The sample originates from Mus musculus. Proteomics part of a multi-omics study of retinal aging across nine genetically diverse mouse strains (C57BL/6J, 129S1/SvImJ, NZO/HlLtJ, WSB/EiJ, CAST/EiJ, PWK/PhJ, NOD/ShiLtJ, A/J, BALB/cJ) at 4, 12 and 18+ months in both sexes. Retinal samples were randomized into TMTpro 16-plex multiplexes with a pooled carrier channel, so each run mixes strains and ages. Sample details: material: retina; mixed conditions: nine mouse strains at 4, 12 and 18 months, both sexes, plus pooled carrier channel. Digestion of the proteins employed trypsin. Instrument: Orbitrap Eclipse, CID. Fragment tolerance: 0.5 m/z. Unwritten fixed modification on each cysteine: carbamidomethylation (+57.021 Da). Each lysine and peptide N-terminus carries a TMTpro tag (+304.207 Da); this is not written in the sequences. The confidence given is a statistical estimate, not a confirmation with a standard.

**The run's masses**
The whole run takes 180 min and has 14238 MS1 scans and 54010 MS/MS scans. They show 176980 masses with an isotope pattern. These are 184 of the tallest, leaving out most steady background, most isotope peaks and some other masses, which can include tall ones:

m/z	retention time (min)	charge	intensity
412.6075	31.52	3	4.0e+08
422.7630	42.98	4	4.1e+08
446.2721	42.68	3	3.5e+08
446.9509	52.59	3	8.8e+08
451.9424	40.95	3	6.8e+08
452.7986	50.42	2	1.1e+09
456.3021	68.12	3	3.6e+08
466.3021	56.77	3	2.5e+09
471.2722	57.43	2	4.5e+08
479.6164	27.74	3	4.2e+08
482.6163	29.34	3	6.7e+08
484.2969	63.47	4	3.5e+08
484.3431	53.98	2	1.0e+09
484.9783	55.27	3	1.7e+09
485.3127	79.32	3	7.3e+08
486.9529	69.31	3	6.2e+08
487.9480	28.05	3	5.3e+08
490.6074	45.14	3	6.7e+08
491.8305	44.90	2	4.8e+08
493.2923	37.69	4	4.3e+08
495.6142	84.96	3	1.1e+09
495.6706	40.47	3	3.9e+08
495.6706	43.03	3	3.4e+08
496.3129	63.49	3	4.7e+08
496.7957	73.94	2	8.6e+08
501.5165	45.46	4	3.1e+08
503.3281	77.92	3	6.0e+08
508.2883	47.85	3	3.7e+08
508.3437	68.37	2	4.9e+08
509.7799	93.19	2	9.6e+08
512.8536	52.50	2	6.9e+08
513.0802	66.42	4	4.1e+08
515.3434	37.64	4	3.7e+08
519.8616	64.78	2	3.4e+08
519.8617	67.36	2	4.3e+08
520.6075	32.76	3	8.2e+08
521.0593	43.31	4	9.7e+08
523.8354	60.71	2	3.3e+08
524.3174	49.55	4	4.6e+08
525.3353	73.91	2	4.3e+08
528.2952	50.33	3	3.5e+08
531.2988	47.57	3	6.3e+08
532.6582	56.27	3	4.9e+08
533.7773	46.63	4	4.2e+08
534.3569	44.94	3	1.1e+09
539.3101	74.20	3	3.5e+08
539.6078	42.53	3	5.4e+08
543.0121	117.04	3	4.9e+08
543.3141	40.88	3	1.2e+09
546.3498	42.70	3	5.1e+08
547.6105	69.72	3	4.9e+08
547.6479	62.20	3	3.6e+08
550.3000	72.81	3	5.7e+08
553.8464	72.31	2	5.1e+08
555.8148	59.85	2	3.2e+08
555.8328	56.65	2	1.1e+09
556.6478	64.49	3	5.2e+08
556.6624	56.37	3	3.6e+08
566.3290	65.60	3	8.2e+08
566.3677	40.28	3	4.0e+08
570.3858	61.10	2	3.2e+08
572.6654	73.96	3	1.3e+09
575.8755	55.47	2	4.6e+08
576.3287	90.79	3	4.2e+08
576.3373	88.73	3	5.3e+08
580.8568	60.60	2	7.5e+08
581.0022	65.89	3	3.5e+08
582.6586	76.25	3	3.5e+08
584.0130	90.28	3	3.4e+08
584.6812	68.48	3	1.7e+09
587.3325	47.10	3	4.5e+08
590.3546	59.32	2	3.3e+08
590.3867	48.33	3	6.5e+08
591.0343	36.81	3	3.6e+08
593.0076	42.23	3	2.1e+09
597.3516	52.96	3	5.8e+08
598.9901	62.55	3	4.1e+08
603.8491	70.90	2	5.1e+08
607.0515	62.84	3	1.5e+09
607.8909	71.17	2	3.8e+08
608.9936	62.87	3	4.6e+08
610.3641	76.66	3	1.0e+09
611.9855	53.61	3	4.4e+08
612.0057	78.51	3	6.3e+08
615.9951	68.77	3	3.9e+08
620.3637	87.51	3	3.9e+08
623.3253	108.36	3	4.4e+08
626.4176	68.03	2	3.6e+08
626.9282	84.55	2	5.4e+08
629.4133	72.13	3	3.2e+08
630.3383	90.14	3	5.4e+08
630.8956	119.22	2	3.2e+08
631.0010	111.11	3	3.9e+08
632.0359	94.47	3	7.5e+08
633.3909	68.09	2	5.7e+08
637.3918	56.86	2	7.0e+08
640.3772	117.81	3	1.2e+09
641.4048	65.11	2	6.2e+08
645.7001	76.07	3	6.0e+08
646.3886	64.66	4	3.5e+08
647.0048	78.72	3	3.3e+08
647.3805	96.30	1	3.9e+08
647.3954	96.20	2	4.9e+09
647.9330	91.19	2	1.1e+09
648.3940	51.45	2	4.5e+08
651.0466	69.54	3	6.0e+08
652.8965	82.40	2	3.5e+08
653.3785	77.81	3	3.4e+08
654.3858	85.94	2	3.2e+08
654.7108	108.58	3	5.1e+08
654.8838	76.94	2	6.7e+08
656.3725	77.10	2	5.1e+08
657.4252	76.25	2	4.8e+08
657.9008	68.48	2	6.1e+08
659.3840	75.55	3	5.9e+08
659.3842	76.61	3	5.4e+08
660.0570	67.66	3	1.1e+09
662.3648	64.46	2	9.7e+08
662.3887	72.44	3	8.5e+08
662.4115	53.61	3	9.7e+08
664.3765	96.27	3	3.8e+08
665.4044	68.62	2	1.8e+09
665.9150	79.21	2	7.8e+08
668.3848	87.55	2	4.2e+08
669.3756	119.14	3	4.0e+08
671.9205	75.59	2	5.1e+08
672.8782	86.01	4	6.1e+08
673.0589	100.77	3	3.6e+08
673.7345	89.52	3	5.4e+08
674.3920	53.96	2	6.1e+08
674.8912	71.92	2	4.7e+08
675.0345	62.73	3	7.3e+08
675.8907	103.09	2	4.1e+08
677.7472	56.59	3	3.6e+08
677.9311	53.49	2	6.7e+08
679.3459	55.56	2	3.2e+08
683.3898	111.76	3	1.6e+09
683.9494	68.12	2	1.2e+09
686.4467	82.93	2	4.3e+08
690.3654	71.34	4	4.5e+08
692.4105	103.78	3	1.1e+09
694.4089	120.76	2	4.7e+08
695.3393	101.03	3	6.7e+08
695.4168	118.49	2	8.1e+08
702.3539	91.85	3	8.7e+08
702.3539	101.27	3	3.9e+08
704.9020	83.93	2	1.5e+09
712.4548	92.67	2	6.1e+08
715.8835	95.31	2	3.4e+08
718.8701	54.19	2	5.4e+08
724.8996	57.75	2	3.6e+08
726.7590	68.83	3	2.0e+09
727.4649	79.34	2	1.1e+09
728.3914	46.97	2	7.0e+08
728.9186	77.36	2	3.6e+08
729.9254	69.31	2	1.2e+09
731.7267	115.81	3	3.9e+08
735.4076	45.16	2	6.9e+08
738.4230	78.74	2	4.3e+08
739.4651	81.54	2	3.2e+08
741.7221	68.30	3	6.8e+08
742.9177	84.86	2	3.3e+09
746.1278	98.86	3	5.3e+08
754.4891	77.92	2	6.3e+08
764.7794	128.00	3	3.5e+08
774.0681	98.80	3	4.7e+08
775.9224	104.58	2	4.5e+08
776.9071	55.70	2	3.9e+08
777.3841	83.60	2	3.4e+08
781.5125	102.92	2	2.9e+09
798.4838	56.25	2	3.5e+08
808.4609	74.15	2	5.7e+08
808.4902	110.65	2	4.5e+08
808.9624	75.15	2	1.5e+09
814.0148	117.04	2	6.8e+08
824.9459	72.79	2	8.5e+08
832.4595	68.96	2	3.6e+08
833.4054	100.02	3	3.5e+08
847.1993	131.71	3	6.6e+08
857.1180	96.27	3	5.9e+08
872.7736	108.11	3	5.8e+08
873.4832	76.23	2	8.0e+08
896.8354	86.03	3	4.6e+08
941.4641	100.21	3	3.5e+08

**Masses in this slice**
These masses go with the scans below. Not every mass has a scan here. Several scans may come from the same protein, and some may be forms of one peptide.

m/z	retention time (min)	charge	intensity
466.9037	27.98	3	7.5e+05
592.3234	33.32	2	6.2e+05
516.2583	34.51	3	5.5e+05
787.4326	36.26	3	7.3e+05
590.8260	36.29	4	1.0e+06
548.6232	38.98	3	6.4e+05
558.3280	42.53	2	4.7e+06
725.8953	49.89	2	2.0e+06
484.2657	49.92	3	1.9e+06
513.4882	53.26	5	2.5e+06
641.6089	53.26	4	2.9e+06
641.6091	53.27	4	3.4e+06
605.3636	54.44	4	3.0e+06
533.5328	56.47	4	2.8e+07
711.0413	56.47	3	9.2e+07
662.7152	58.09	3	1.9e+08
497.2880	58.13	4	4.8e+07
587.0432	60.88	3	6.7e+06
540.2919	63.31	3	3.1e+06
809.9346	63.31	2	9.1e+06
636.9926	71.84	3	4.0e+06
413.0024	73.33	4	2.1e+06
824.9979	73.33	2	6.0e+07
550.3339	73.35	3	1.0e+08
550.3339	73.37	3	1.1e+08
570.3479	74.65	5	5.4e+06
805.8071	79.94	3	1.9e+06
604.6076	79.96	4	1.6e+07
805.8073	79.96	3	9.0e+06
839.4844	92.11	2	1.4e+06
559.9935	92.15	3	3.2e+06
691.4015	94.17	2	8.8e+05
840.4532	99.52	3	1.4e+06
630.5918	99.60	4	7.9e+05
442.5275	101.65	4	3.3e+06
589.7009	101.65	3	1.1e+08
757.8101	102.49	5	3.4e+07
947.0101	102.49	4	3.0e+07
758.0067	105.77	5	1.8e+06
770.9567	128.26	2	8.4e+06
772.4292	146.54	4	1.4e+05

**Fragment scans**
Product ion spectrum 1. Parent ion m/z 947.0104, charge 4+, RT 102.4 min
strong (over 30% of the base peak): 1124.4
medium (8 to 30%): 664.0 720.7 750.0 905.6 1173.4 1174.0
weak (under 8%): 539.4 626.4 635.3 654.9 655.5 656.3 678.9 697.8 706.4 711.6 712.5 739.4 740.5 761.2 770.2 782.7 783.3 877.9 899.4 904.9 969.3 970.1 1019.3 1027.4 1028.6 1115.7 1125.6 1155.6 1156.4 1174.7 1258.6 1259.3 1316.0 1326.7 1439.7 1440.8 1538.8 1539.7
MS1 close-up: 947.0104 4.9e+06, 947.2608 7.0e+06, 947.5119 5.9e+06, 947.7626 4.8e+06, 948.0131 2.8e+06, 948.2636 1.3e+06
First choice: YASICQQNGIVPIVEPEILPDGDHDLKR
Assignment confidence: 99%
Marked peaks: {"664.0": "b_9^2", "720.7": "y_3 or b_10^2", "739.4": "b_4", "740.5": "b_4+i", "750.0": "y_17^3", "899.4": "b_5", "904.9": "y_13^2", "1019.3": "y_15^2", "1027.4": "b_6", "1028.6": "b_6+i", "1124.4": "y_17^2", "1155.6": "b_7", "1156.4": "b_7+i", "1174.0": "y_18^2", "1316.0": "y_21^2", "1326.7": "b_9", "1439.7": "b_10", "1440.8": "b_10+i", "1538.8": "b_11", "1539.7": "b_11+i"}

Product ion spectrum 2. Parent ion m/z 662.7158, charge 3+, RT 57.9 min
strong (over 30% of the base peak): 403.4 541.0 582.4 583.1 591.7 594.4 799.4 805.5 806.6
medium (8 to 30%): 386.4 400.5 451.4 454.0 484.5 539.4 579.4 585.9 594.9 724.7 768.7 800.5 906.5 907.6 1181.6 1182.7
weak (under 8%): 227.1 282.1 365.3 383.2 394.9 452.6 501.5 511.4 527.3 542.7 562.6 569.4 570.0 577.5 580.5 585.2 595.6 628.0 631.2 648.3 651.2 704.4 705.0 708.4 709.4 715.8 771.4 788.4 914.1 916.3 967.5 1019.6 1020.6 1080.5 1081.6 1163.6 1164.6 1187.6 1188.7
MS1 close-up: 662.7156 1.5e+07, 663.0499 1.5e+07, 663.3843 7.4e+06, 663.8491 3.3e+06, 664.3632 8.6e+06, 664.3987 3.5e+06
First choice: PHPYPALTPEQK
Assignment confidence: 99%
Marked peaks: {"400.5": "b_4^2", "403.4": "y_4^2", "451.4": "y_1", "452.6": "y_1+i", "454.0": "y_5^2", "484.5": "b_6^2", "511.4": "a_2", "539.4": "b_2", "541.0": "b_7^2", "579.4": "y_2", "580.5": "y_2+i", "582.4": "b_8-H2O^2", "591.7": "b_8^2", "594.4": "y_8^2", "704.4": "b_10^2", "708.4": "y_3", "709.4": "y_3+i", "724.7": "y_10^2", "768.7": "b_11^2", "788.4": "y_4-NH3", "799.4": "b_4", "800.5": "b_4+i", "805.5": "y_4", "806.6": "y_4+i", "906.5": "y_5", "907.6": "y_5+i", "967.5": "b_6", "1019.6": "y_6", "1020.6": "y_6+i", "1080.5": "b_7", "1181.6": "b_8", "1182.7": "b_8+i", "1187.6": "y_8", "1188.7": "y_8+i"}

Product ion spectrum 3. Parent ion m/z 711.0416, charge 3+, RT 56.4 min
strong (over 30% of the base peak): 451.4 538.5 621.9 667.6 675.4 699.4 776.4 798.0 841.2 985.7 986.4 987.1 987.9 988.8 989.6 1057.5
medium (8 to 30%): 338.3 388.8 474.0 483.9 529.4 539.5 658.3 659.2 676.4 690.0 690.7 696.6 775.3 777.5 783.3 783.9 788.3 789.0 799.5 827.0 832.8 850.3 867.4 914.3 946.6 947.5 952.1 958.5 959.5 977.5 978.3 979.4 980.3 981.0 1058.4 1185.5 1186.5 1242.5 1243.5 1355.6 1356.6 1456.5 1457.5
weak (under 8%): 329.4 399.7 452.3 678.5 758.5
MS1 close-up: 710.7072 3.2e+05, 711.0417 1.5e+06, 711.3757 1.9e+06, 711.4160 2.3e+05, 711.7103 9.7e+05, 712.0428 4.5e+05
First choice: YNTDCVQGLTHSK
Assignment confidence: 99%
Marked peaks: {"329.4": "y_3-H2O^2", "338.3": "y_3^2", "388.8": "y_4^2", "399.7": "b_4^2", "451.4": "y_1", "452.3": "y_1+i", "474.0": "y_6^2", "483.9": "y_10^3", "538.5": "y_2", "539.5": "y_2+i", "621.9": "b_8^2", "667.6": "y_9^2", "675.4": "y_3", "676.4": "y_3+i", "678.5": "b_9^2", "758.5": "y_4-H2O", "775.3": "y_11^2", "776.4": "y_4", "777.5": "y_4+i", "788.3": "b_11-H2O^2", "841.2": "b_12^2", "946.6": "y_6", "958.5": "b_5", "959.5": "b_5+i", "1057.5": "b_6", "1058.4": "b_6+i", "1185.5": "b_7", "1186.5": "b_7+i", "1242.5": "b_8", "1243.5": "b_8+i", "1355.6": "b_9"}

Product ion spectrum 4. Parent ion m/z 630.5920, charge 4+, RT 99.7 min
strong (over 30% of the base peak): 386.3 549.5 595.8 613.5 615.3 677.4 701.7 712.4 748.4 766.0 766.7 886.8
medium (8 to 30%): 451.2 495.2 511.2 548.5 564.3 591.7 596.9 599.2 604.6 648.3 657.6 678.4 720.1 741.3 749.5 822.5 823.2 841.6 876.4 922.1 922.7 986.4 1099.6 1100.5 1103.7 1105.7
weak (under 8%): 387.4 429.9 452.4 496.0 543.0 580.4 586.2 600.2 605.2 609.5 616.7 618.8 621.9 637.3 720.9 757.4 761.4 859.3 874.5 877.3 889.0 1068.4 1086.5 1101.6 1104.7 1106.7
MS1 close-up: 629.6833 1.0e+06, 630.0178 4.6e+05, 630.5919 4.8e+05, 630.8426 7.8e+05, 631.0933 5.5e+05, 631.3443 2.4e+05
First choice: DIILREDLEELQAQYPNR
Assignment confidence: 99%
Marked peaks: {"386.3": "y_3", "387.4": "y_3+i", "549.5": "y_4", "580.4": "b_7^2", "677.4": "y_5", "678.4": "y_5+i", "701.7": "b_9^2", "748.4": "y_6", "749.5": "y_6+i", "766.0": "b_10^2", "822.5": "b_11^2", "876.4": "y_7", "877.3": "y_7+i", "886.8": "b_12^2", "922.1": "b_13^2", "986.4": "b_14^2"}

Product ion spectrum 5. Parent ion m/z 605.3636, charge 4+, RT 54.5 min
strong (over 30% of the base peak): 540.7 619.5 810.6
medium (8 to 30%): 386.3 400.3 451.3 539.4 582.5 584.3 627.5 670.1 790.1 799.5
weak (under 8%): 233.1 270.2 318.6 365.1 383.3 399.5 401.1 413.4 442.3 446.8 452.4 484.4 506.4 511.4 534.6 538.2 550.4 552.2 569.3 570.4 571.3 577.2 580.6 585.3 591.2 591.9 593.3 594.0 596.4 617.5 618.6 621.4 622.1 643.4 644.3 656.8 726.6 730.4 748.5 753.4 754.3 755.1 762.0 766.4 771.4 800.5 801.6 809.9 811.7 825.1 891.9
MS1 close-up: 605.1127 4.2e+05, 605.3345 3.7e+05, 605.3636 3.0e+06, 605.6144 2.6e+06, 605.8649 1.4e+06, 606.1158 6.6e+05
Against scan 2, this peptide measures about 432.30 Da heavier. The peaks in common include scan 2's b_2, b_4, b_4^2, b_6^2 and y_1. Moved by the same mass, divided by the ion's charge: that scan's y_4^2 to 619.5 (y_5^2 here), y_5^2 to 670.1 (y_6^2 here), y_8^2 to 810.6 (y_9^2 here).
First choice: PHPYPALTPEQKK
Assignment confidence: 99%
Marked peaks: {"270.2": "b_2^2", "400.3": "b_4^2", "451.3": "y_1", "452.4": "y_1+i", "484.4": "b_6^2", "511.4": "a_2", "539.4": "b_2", "540.7": "b_7^2 or y_9^3", "582.5": "b_8-H2O^2", "619.5": "y_5^2", "627.5": "y_11^3", "670.1": "y_6^2", "726.6": "y_7^2", "762.0": "y_8^2", "799.5": "b_4", "800.5": "b_4+i", "810.6": "y_9^2"}

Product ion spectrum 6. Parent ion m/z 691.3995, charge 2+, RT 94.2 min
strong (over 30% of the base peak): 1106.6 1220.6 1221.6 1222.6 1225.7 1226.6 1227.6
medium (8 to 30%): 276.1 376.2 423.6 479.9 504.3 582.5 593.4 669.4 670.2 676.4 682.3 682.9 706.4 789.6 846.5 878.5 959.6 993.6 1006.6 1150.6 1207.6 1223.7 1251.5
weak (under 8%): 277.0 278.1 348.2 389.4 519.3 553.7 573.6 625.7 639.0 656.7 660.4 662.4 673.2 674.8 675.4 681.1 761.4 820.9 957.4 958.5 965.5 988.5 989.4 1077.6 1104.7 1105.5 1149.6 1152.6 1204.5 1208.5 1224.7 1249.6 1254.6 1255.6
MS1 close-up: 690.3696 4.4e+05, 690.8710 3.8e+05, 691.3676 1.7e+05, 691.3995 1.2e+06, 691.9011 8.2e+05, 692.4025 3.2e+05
First choice: AQWVGFITR
Assignment confidence: 99%
Marked peaks: {"276.1": "y_2", "348.2": "a_1", "376.2": "b_1", "504.3": "b_2", "519.3": "y_4-NH3", "593.4": "y_5", "662.4": "a_3", "673.2": "b_3-NH3", "675.4": "y_6-NH3", "682.3": "prec-H2O^2", "789.6": "b_4", "846.5": "b_5", "878.5": "y_7", "965.5": "a_6", "988.5": "y_8-H2O", "993.6": "b_6", "1006.6": "y_8", "1106.6": "b_7", "1207.6": "b_8", "1208.5": "b_8+i"}

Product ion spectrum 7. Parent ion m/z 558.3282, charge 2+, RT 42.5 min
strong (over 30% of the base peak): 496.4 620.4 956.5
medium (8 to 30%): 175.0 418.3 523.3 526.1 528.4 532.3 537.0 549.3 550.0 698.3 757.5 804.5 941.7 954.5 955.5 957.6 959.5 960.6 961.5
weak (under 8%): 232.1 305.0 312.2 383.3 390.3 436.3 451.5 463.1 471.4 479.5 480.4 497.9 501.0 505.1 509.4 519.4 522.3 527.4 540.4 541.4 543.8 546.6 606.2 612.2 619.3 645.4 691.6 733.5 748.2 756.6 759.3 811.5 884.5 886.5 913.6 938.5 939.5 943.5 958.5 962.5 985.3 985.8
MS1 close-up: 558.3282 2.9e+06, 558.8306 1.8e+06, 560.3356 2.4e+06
First choice: LSDIAHR
Assignment confidence: 99%
Marked peaks: {"175.0": "y_1", "383.3": "y_3", "390.3": "a_1", "418.3": "b_1", "496.4": "y_4", "549.3": "prec-H2O^2", "620.4": "b_3", "698.3": "y_6", "733.5": "b_4", "804.5": "b_5", "913.6": "a_6", "941.7": "b_6"}

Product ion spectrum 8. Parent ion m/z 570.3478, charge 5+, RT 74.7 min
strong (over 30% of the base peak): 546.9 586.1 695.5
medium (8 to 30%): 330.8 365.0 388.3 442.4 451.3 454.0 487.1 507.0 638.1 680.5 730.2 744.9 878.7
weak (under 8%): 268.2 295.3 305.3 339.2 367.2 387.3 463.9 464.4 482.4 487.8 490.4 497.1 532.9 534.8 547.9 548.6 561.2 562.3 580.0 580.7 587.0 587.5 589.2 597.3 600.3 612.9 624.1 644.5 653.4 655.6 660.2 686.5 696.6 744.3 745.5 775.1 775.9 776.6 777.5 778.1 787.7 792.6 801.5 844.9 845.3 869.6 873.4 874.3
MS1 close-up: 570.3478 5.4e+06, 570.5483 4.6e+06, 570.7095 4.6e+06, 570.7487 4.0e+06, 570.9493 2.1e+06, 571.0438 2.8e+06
First choice: ANVAKPGLVDDFEKK
Assignment confidence: 99%
Marked peaks: {"330.8": "b_4^2", "442.4": "y_2^2", "451.3": "y_1", "490.4": "b_2", "507.0": "y_3^2", "546.9": "b_5^2", "586.1": "y_10^3", "589.2": "b_3", "624.1": "b_7^2", "638.1": "y_5^2", "660.2": "b_4", "680.5": "b_8^2", "695.5": "y_6^2", "730.2": "b_9^2 or y_11^3", "744.9": "y_7^2", "801.5": "y_8^2", "878.7": "y_10^2"}

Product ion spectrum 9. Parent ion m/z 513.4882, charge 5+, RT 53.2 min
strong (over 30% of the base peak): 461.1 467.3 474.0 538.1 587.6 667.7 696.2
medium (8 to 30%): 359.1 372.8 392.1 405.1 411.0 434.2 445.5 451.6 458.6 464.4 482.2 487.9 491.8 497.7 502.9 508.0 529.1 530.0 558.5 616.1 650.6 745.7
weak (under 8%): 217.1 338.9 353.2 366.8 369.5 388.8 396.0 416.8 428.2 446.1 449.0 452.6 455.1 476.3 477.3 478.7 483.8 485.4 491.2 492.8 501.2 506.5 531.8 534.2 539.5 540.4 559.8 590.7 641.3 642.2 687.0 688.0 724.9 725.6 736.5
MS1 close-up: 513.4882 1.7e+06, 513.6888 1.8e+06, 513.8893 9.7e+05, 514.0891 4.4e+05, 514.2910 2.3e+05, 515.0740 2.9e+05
Relative to scan 3, the neutral mass is about 432.30 Da heavier. Recurring here: scan 3's y_6^2 and y_9^2. Shifted by that mass, divided by the ion's charge: scan 3's b_4^2 to 616.1 (b_5^2 here).
First choice: KYNTDCVQGLTHSK
Assignment confidence: 99%
Marked peaks: {"359.1": "y_7^3", "392.1": "y_8^3", "445.5": "y_5^2 or y_9^3", "474.0": "y_6^2", "508.0": "b_3^2", "538.1": "y_7^2", "558.5": "b_4^2", "587.6": "y_8^2", "616.1": "b_5^2", "667.7": "y_9^2", "696.2": "b_6^2", "724.9": "y_10^2", "745.7": "b_7^2"}

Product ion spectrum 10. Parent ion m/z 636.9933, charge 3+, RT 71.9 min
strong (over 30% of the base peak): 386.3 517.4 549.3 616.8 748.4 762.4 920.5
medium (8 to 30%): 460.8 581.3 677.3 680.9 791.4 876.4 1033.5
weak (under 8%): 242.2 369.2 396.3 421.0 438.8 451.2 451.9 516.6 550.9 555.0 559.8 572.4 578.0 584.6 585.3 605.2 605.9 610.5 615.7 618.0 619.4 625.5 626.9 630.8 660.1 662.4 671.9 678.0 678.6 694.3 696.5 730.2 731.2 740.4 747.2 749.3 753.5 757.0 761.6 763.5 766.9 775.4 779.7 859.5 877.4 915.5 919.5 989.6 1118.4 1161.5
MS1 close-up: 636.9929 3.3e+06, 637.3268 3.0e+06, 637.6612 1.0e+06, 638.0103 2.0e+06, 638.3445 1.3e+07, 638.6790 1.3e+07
Against scan 4, the neutral mass is about 610.38 Da lighter. The peaks in common include that scan's y_3, y_5, y_6 and y_7. Moved by the same mass, divided by the ion's charge: scan 4's b_10^2 to 460.8 (b_5^2 here), b_11^2 to 517.4 (b_6^2 here), b_12^2 to 581.3 (b_7^2 here), b_13^2 to 616.8 (b_8^2 here).
First choice: EDLEELQAQYPNR
Assignment confidence: 99%
Marked peaks: {"369.2": "y_3-NH3", "386.3": "y_3", "438.8": "y_7^2", "460.8": "b_5^2", "517.4": "b_6^2", "549.3": "y_4 or b_2", "572.4": "b_7-H2O^2", "581.3": "b_7^2", "616.8": "b_8^2", "662.4": "b_3", "677.3": "y_5", "680.9": "y_11^2 or b_9^2", "748.4": "y_6", "749.3": "y_6+i", "753.5": "b_10-H2O^2", "762.4": "b_10^2", "791.4": "b_4", "876.4": "y_7", "877.4": "y_7+i", "920.5": "b_5", "989.6": "y_8", "1033.5": "b_6", "1161.5": "b_7"}

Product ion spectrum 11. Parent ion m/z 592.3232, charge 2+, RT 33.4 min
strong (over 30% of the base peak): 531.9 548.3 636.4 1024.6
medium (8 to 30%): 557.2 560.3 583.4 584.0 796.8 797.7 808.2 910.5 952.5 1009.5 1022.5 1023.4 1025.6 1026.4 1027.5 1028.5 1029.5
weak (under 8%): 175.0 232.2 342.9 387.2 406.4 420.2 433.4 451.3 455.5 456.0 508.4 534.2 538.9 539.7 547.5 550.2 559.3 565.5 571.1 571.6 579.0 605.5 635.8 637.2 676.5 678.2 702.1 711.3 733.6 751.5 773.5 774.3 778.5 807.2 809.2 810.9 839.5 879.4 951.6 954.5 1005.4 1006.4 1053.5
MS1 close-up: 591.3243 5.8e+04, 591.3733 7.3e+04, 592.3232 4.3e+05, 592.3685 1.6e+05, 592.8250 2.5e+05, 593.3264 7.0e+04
First choice: QDYQAVR
Assignment confidence: 99%
Marked peaks: {"175.0": "y_1", "433.4": "b_1", "548.3": "b_2", "583.4": "prec-H2O^2", "636.4": "y_5", "637.2": "y_5+i", "751.5": "y_6", "839.5": "b_4", "910.5": "b_5", "1009.5": "b_6"}

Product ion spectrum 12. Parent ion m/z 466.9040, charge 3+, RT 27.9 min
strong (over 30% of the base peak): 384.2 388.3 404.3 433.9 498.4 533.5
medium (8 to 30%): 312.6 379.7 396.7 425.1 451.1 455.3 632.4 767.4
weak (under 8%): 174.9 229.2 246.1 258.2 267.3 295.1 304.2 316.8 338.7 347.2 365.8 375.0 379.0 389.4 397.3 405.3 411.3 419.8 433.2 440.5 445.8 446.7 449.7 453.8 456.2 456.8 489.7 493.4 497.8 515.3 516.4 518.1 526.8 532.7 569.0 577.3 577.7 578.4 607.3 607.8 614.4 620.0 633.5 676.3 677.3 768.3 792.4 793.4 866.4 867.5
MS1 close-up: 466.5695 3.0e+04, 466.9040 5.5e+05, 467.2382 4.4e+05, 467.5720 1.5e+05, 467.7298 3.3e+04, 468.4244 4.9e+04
First choice: STNCVEGTAR
Assignment confidence: 99%
Marked peaks: {"246.1": "y_2", "267.3": "y_5^2", "316.8": "y_6^2", "347.2": "y_3", "384.2": "b_4^2", "396.7": "y_7^2", "404.3": "y_4", "405.3": "y_4+i", "425.1": "b_5-H2O^2 or b_5-NH3^2", "433.9": "b_5^2", "493.4": "b_2", "498.4": "b_6^2", "515.3": "y_5-H2O", "516.4": "y_5-H2O+i", "526.8": "b_7^2", "533.5": "y_5", "607.3": "b_3", "632.4": "y_6", "633.5": "y_6+i", "767.4": "b_4", "768.3": "b_4+i", "792.4": "y_7", "793.4": "y_7+i", "866.4": "b_5", "867.5": "b_5+i"}

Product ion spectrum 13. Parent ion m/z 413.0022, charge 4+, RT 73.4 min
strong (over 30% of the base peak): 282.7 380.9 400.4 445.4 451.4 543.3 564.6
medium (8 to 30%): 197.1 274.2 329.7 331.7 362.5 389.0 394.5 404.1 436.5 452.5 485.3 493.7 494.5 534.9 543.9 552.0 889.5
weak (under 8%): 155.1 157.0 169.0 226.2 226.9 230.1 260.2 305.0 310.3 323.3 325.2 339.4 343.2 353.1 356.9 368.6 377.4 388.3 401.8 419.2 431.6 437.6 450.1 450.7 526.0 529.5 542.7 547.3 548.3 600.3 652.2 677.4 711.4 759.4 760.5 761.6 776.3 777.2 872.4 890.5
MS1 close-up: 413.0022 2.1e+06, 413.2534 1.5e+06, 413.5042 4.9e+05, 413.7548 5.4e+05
First choice: GGQDNIPVLK
Assignment confidence: 99%
Marked peaks: {"282.7": "y_2^2", "362.5": "b_1", "380.9": "y_4^2", "389.0": "b_5^2", "436.5": "b_6-H2O^2", "445.4": "b_6^2", "451.4": "y_1", "452.5": "y_1+i", "543.3": "b_8^2", "547.3": "b_3", "552.0": "y_7^2", "564.6": "y_2", "760.5": "y_4", "761.6": "y_4+i", "776.3": "b_5", "777.2": "b_5+i", "889.5": "b_6", "890.5": "b_6+i"}

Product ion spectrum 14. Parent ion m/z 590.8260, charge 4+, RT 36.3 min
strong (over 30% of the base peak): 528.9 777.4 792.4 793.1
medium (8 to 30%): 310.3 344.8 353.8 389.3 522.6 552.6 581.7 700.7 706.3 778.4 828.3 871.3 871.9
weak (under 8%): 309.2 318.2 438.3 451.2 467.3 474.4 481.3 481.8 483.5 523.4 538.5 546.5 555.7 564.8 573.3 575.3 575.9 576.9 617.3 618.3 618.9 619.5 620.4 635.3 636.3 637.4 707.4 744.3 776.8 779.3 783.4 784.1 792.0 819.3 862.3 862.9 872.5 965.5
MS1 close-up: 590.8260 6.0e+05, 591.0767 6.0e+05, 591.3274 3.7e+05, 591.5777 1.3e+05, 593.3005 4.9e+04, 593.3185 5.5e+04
First choice: ENSAAPSPGRPQSASPAK
Assignment confidence: 99%
Marked peaks: {"310.3": "y_3^2", "353.8": "y_4^2 or b_4^2", "389.3": "y_5^2 or b_5^2", "451.2": "y_1", "522.6": "y_2 or y_13-H2O^3", "528.9": "y_13^3", "552.6": "y_14^3", "617.3": "b_3-H2O", "618.3": "b_3-H2O+i", "619.5": "y_3", "620.4": "y_3+i", "635.3": "b_3", "636.3": "b_3+i", "700.7": "y_11^2", "706.3": "y_4 or b_4", "777.4": "y_5 or b_5", "792.4": "y_13^2 or b_13^2", "828.3": "y_14^2 or b_14^2", "871.9": "b_15^2"}

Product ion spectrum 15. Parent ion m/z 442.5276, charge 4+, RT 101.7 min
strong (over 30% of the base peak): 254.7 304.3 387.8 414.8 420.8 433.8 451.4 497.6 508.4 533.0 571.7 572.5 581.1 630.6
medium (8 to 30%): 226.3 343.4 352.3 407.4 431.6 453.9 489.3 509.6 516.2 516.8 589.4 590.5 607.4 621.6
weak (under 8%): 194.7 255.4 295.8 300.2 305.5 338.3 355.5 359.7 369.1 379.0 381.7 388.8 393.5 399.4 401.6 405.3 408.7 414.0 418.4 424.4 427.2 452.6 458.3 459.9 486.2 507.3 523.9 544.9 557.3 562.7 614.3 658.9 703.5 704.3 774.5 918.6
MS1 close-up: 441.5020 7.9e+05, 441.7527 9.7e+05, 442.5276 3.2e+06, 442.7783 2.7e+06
First choice: IATLASGLEVGK
Assignment confidence: 99%
Marked peaks: {"226.3": "y_1^2", "254.7": "y_2^2", "304.3": "y_3^2", "352.3": "b_4^2", "418.4": "b_1", "431.6": "b_6^2", "451.4": "y_1", "453.9": "y_6^2", "459.9": "b_7^2", "489.3": "b_2", "497.6": "y_7^2", "508.4": "y_2", "509.6": "y_2+i", "516.2": "b_8^2", "533.0": "y_8^2", "581.1": "b_9^2", "589.4": "y_9^2 or y_3-H2O", "590.5": "b_3", "607.4": "y_3", "621.6": "b_10-H2O^2", "630.6": "b_10^2", "703.5": "b_4", "704.3": "b_4+i", "774.5": "b_5", "918.6": "b_7"}

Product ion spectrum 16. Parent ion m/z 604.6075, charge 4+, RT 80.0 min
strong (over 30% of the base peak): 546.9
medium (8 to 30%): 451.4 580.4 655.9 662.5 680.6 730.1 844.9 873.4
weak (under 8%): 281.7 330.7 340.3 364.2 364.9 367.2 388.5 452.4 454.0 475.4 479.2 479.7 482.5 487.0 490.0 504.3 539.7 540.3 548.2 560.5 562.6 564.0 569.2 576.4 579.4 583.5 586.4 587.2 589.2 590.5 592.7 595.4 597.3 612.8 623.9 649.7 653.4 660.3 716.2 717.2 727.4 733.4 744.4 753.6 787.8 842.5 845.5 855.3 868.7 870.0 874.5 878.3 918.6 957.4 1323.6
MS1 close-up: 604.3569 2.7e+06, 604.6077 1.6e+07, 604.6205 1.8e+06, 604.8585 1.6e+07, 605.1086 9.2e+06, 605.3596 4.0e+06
Against scan 8, the neutral mass is about 432.30 Da lighter. The peaks in common include scan 8's b_3, b_5^2, b_8^2 and y_1. Moved by the same mass, divided by the ion's charge: that scan's y_10^2 to 662.5 (y_9^2 here).
First choice: ANVAKPGLVDDFEK
Assignment confidence: 99%
Marked peaks: {"451.4": "y_1", "452.4": "y_1+i", "546.9": "b_5^2", "580.4": "y_2", "589.2": "b_3", "595.4": "b_6^2", "653.4": "y_9-H2O^2", "662.5": "y_9^2", "680.6": "b_8^2", "727.4": "y_3", "730.1": "b_9^2", "787.8": "b_10^2", "844.9": "b_11^2", "918.6": "b_12^2", "957.4": "y_5"}

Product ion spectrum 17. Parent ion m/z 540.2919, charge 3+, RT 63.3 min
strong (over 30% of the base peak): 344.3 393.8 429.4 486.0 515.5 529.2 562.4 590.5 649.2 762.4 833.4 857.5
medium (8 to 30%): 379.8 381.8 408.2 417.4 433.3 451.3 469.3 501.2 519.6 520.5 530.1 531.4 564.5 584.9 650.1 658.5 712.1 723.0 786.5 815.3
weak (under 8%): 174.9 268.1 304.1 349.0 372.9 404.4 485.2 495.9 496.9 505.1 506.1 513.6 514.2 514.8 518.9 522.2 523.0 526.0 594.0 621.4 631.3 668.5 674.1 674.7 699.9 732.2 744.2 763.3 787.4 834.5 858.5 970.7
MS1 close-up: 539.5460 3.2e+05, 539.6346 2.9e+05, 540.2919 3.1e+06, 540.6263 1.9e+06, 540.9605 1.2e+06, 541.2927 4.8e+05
First choice: VGEPVALSEEER
Assignment confidence: 99%
Marked peaks: {"304.1": "y_2", "381.8": "y_6^2", "404.4": "b_1", "408.2": "y_7-H2O^2", "417.4": "y_7^2", "429.4": "b_6^2", "433.3": "y_3 or a_2", "486.0": "b_7^2", "515.5": "y_9^2", "520.5": "b_8-H2O^2", "529.2": "b_8^2", "562.4": "y_4 or a_3", "584.9": "b_9-H2O^2", "590.5": "b_3", "594.0": "b_9^2", "631.3": "y_5-H2O", "649.2": "y_5", "650.1": "y_5+i", "658.5": "b_10^2", "723.0": "b_11^2", "762.4": "y_6", "763.3": "y_6+i", "786.5": "b_5", "787.4": "b_5+i", "833.4": "y_7", "834.5": "y_7+i", "857.5": "b_6", "858.5": "b_6+i", "970.7": "b_7"}

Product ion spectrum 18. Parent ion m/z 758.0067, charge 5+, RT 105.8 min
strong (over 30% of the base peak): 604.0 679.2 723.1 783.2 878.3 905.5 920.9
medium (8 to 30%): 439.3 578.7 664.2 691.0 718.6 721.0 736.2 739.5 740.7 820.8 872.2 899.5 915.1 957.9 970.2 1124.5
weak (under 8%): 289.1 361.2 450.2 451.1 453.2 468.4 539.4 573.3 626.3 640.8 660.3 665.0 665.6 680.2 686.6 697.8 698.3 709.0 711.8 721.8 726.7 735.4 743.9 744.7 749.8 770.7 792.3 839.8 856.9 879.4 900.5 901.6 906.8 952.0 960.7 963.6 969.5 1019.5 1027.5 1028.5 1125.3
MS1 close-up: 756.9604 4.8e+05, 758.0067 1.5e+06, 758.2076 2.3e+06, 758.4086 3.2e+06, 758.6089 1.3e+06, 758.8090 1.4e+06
Relative to scan 1, the neutral mass is about 0.98 Da heavier. Shared peaks include scan 1's b_4, b_5, b_6 and y_17^2.
First choice: YASICQQN[Deamidated]GIVPIVEPEILPDGDHDLKR
Assignment confidence: 80%
Alternatives: YASICQQ[Deamidated]NGIVPIVEPEILPDGDHDLKR, 5%; YASICQ[Deamidated]QNGIVPIVEPEILPDGDHDLKR, 5%
The fragments leave the site open.
Marked peaks for the first candidate: {"468.4": "b_1", "539.4": "b_2", "626.3": "b_3", "679.2": "y_9^2", "721.0": "b_10^2", "739.5": "b_4", "783.2": "y_18^3", "820.8": "y_19^3", "878.3": "y_21^3", "899.5": "b_5", "900.5": "b_5+i", "905.5": "y_13^2", "920.9": "y_22^3", "969.5": "y_14^2", "1027.5": "b_6", "1028.5": "b_6+i", "1124.5": "y_17^2"}

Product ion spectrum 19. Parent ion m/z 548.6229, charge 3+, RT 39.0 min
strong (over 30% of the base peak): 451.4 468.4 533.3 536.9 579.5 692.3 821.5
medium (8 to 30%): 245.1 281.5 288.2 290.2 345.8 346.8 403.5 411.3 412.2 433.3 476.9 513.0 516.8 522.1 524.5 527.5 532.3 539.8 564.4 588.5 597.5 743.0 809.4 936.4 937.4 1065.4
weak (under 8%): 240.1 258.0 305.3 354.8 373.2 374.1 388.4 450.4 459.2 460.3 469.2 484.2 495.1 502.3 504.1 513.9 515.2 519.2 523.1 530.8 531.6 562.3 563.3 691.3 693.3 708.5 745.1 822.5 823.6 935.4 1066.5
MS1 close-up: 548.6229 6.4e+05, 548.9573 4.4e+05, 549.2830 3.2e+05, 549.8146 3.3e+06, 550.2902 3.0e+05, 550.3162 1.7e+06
First choice: QMQEDEQK
Assignment confidence: 99%
Marked peaks: {"290.2": "y_2^2", "354.8": "y_3^2", "403.5": "y_4-H2O^2", "411.3": "b_4^2", "433.3": "b_1", "451.4": "y_1", "476.9": "y_5^2", "524.5": "b_6-H2O^2", "533.3": "b_6^2", "564.4": "b_2", "579.5": "y_2", "588.5": "b_7-H2O^2", "597.5": "b_7^2 or y_7-H2O^2", "692.3": "b_3", "693.3": "b_3+i", "708.5": "y_3", "821.5": "b_4", "822.5": "b_4+i", "823.6": "y_4", "936.4": "b_5", "937.4": "b_5+i", "1065.4": "b_6", "1066.5": "b_6+i"}

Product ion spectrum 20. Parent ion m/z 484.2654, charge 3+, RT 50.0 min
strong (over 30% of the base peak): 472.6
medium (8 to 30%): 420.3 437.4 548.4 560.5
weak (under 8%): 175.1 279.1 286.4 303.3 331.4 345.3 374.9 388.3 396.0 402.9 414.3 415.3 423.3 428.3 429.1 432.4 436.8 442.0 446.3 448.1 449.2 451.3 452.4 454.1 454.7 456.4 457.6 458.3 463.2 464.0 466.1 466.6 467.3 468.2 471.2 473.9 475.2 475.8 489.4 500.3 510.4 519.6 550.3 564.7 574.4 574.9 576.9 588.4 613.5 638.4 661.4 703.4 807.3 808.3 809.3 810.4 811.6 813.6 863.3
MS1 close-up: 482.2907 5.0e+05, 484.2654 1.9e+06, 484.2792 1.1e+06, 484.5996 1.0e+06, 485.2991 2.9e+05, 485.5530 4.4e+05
First choice: GIIDSTAGEQR
Assignment confidence: 99%
Marked peaks: {"303.3": "y_2", "396.0": "b_5^2", "423.3": "y_8-H2O^2", "437.4": "b_6-H2O^2", "446.3": "b_6^2", "472.6": "b_7-H2O^2", "510.4": "b_8^2", "560.5": "y_5 or a_3", "588.4": "b_3", "661.4": "y_6", "703.4": "b_4"}

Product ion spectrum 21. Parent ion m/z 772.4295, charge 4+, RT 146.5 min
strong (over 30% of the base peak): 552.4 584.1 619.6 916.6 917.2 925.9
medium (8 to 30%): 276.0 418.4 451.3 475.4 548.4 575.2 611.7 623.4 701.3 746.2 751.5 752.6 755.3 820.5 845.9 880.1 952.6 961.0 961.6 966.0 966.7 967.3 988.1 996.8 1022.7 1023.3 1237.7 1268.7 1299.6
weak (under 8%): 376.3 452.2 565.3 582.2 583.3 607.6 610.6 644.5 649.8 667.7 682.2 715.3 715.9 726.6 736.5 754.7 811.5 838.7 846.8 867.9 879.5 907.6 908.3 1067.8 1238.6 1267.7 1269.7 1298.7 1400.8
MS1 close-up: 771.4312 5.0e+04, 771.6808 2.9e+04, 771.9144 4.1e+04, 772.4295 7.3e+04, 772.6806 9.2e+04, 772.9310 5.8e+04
First choice: IFGESEQAAPLIEQLIYEQATK
Assignment confidence: 99%
Marked peaks: {"418.4": "b_1", "451.3": "y_1", "452.2": "y_1+i", "552.4": "y_2", "565.3": "b_2", "584.1": "b_8^2", "619.6": "b_9^2", "623.4": "y_3", "751.5": "y_4 or b_4", "811.5": "y_11-H2O^2", "820.5": "y_11^2 or b_5-H2O", "845.9": "b_13^2", "916.6": "y_13-H2O^2", "925.9": "y_13^2", "961.0": "y_14^2", "966.0": "b_15^2", "988.1": "y_15-NH3^2 or y_15-H2O^2", "996.8": "y_15^2", "1022.7": "b_16^2", "1237.7": "b_9", "1238.6": "b_9+i"}

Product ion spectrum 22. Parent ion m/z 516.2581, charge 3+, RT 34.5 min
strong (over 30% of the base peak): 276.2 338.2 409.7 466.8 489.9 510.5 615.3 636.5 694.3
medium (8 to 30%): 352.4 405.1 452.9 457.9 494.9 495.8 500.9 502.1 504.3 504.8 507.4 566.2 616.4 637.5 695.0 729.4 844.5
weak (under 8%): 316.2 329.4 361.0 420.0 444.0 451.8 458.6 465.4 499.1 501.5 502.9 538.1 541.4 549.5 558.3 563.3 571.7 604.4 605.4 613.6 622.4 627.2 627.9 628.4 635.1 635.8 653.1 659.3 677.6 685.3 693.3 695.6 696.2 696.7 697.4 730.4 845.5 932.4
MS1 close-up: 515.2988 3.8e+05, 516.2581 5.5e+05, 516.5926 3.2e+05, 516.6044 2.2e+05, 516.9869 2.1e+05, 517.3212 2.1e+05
First choice: CTHDNPLETR
Assignment confidence: 99%
Marked peaks: {"276.2": "y_2", "352.4": "b_3^2", "405.1": "y_3", "409.7": "b_4^2", "466.8": "b_5^2", "510.5": "prec-H2O^3", "566.2": "b_2", "571.7": "b_7^2", "615.3": "y_5", "616.4": "y_5+i", "636.5": "b_8^2", "685.3": "b_3-H2O", "729.4": "y_6", "730.4": "y_6+i", "844.5": "y_7", "845.5": "y_7+i", "932.4": "b_5"}

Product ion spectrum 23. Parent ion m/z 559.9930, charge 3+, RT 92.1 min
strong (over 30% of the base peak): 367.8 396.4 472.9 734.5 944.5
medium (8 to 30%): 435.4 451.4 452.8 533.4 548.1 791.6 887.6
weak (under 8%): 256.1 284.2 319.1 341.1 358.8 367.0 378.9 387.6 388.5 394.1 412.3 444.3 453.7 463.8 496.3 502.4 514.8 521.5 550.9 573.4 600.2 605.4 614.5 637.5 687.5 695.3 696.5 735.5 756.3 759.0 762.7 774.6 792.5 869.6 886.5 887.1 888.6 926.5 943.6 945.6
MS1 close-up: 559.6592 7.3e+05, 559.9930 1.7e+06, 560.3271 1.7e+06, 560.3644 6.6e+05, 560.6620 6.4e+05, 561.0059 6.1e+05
First choice: PMPGSLGPWK
Assignment confidence: 99%
Marked peaks: {"367.8": "y_3^2", "378.9": "b_5-H2O^2", "396.4": "y_4^2", "435.4": "b_6-H2O^2", "451.4": "y_1", "452.8": "y_5^2", "463.8": "b_7-H2O^2", "472.9": "b_7^2", "521.5": "b_8^2", "533.4": "b_2", "573.4": "y_8^2", "605.4": "b_9-H2O^2", "614.5": "b_9^2", "637.5": "y_2", "734.5": "y_3", "735.5": "y_3+i", "791.6": "y_4", "792.5": "y_4+i", "887.6": "b_6", "888.6": "b_6+i", "944.5": "b_7", "945.6": "b_7+i"}

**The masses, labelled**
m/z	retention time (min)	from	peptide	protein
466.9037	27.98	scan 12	STNCVEGTAR	Atp1a3 (or a close relative)
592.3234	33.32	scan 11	QDYQAVR	Atp2b4
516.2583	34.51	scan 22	CTHDNPLETR	Atp1a3
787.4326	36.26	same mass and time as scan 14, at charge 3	ENSAAPSPGRPQSASPAK	Palm
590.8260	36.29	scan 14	ENSAAPSPGRPQSASPAK	Palm
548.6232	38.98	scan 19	QMQEDEQK	Palm
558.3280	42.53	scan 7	LSDIAHR	Aldoa
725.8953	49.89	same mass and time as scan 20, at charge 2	GIIDSTAGEQR	Atp2b4
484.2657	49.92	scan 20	GIIDSTAGEQR	Atp2b4
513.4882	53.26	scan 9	KYNTDCVQGLTHSK	Atp1a3
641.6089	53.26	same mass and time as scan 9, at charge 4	KYNTDCVQGLTHSK	Atp1a3
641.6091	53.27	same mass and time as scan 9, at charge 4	KYNTDCVQGLTHSK	Atp1a3
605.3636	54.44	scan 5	PHPYPALTPEQKK	Aldoa
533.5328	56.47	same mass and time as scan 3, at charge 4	YNTDCVQGLTHSK	Atp1a3
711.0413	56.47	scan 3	YNTDCVQGLTHSK	Atp1a3
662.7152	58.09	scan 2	PHPYPALTPEQK	Aldoa
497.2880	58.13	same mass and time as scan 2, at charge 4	PHPYPALTPEQK	Aldoa
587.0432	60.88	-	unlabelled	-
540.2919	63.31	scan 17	VGEPVALSEEER	Sf3b2
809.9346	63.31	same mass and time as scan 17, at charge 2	VGEPVALSEEER	Sf3b2
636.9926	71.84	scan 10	EDLEELQAQYPNR	Cyb5r1
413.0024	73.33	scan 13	GGQDNIPVLK	Atp1a3
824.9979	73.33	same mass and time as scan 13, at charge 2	GGQDNIPVLK	Atp1a3
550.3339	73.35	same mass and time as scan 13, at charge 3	GGQDNIPVLK	Atp1a3
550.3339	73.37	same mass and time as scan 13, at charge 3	GGQDNIPVLK	Atp1a3
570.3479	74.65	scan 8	ANVAKPGLVDDFEKK	Atp5pd
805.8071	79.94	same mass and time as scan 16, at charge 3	ANVAKPGLVDDFEK	Atp5pd
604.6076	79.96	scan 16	ANVAKPGLVDDFEK	Atp5pd
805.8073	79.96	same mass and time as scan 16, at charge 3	ANVAKPGLVDDFEK	Atp5pd
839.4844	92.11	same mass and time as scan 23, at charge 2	PMPGSLGPWK	Cryba1
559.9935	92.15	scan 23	PMPGSLGPWK	Cryba1
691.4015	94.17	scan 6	AQWVGFITR	Asah1
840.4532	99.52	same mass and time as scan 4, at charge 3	DIILREDLEELQAQYPNR	Cyb5r1
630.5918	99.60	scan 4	DIILREDLEELQAQYPNR	Cyb5r1
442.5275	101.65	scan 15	IATLASGLEVGK	Atp1a3
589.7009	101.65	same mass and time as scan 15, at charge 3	IATLASGLEVGK	Atp1a3
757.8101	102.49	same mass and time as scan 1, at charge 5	YASICQQNGIVPIVEPEILPDGDHDLKR	Aldoa (or a close relative)
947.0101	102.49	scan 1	YASICQQNGIVPIVEPEILPDGDHDLKR	Aldoa (or a close relative)
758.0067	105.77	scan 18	YASICQQN[Deamidated]GIVPIVEPEILPDGDHDLKR (site uncertain)	Aldoa (or a close relative)
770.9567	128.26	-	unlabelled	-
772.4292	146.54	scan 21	IFGESEQAAPLIEQLIYEQATK	gag

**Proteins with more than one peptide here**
- Scans 1, 2, 5, 7 and 18: 4 peptides of Fructose-bisphosphate aldolase A (Aldoa, P05064). These scans cover residues 2-14, 16-22 and 174-201 of its 364 residues. 1 of the peptides could also come from a close relative.
- Scans 3, 9, 12, 13, 15 and 22: 6 peptides of Sodium/potassium-transporting ATPase subunit alpha-3 (Atp1a3, Q6PIC6). These scans cover residues 44-57, 221-230, 236-245, 260-271 and 425-434 of its 1013 residues. 1 of the peptides could also come from a close relative.
- Scans 4 and 10: 2 peptides of NADH-cytochrome b5 reductase 1 (Cyb5r1, Q9DB73). These scans cover residues 219-236 of its 305 residues.
- Scans 8 and 16: 2 peptides of ATP synthase peripheral stalk subunit d, mitochondrial (Atp5pd, Q9DCX2). These scans cover residues 59-73 of its 161 residues.
- Scans 11 and 20: 2 peptides of Plasma membrane calcium-transporting ATPase 4 (Atp2b4, Q6Q477). These scans cover residues 549-555 and 768-778 of its 1205 residues.
- Scans 14 and 19: 2 peptides of Paralemmin-1 (Palm, Q9Z0P4). These scans cover residues 73-80 and 110-127 of its 383 residues.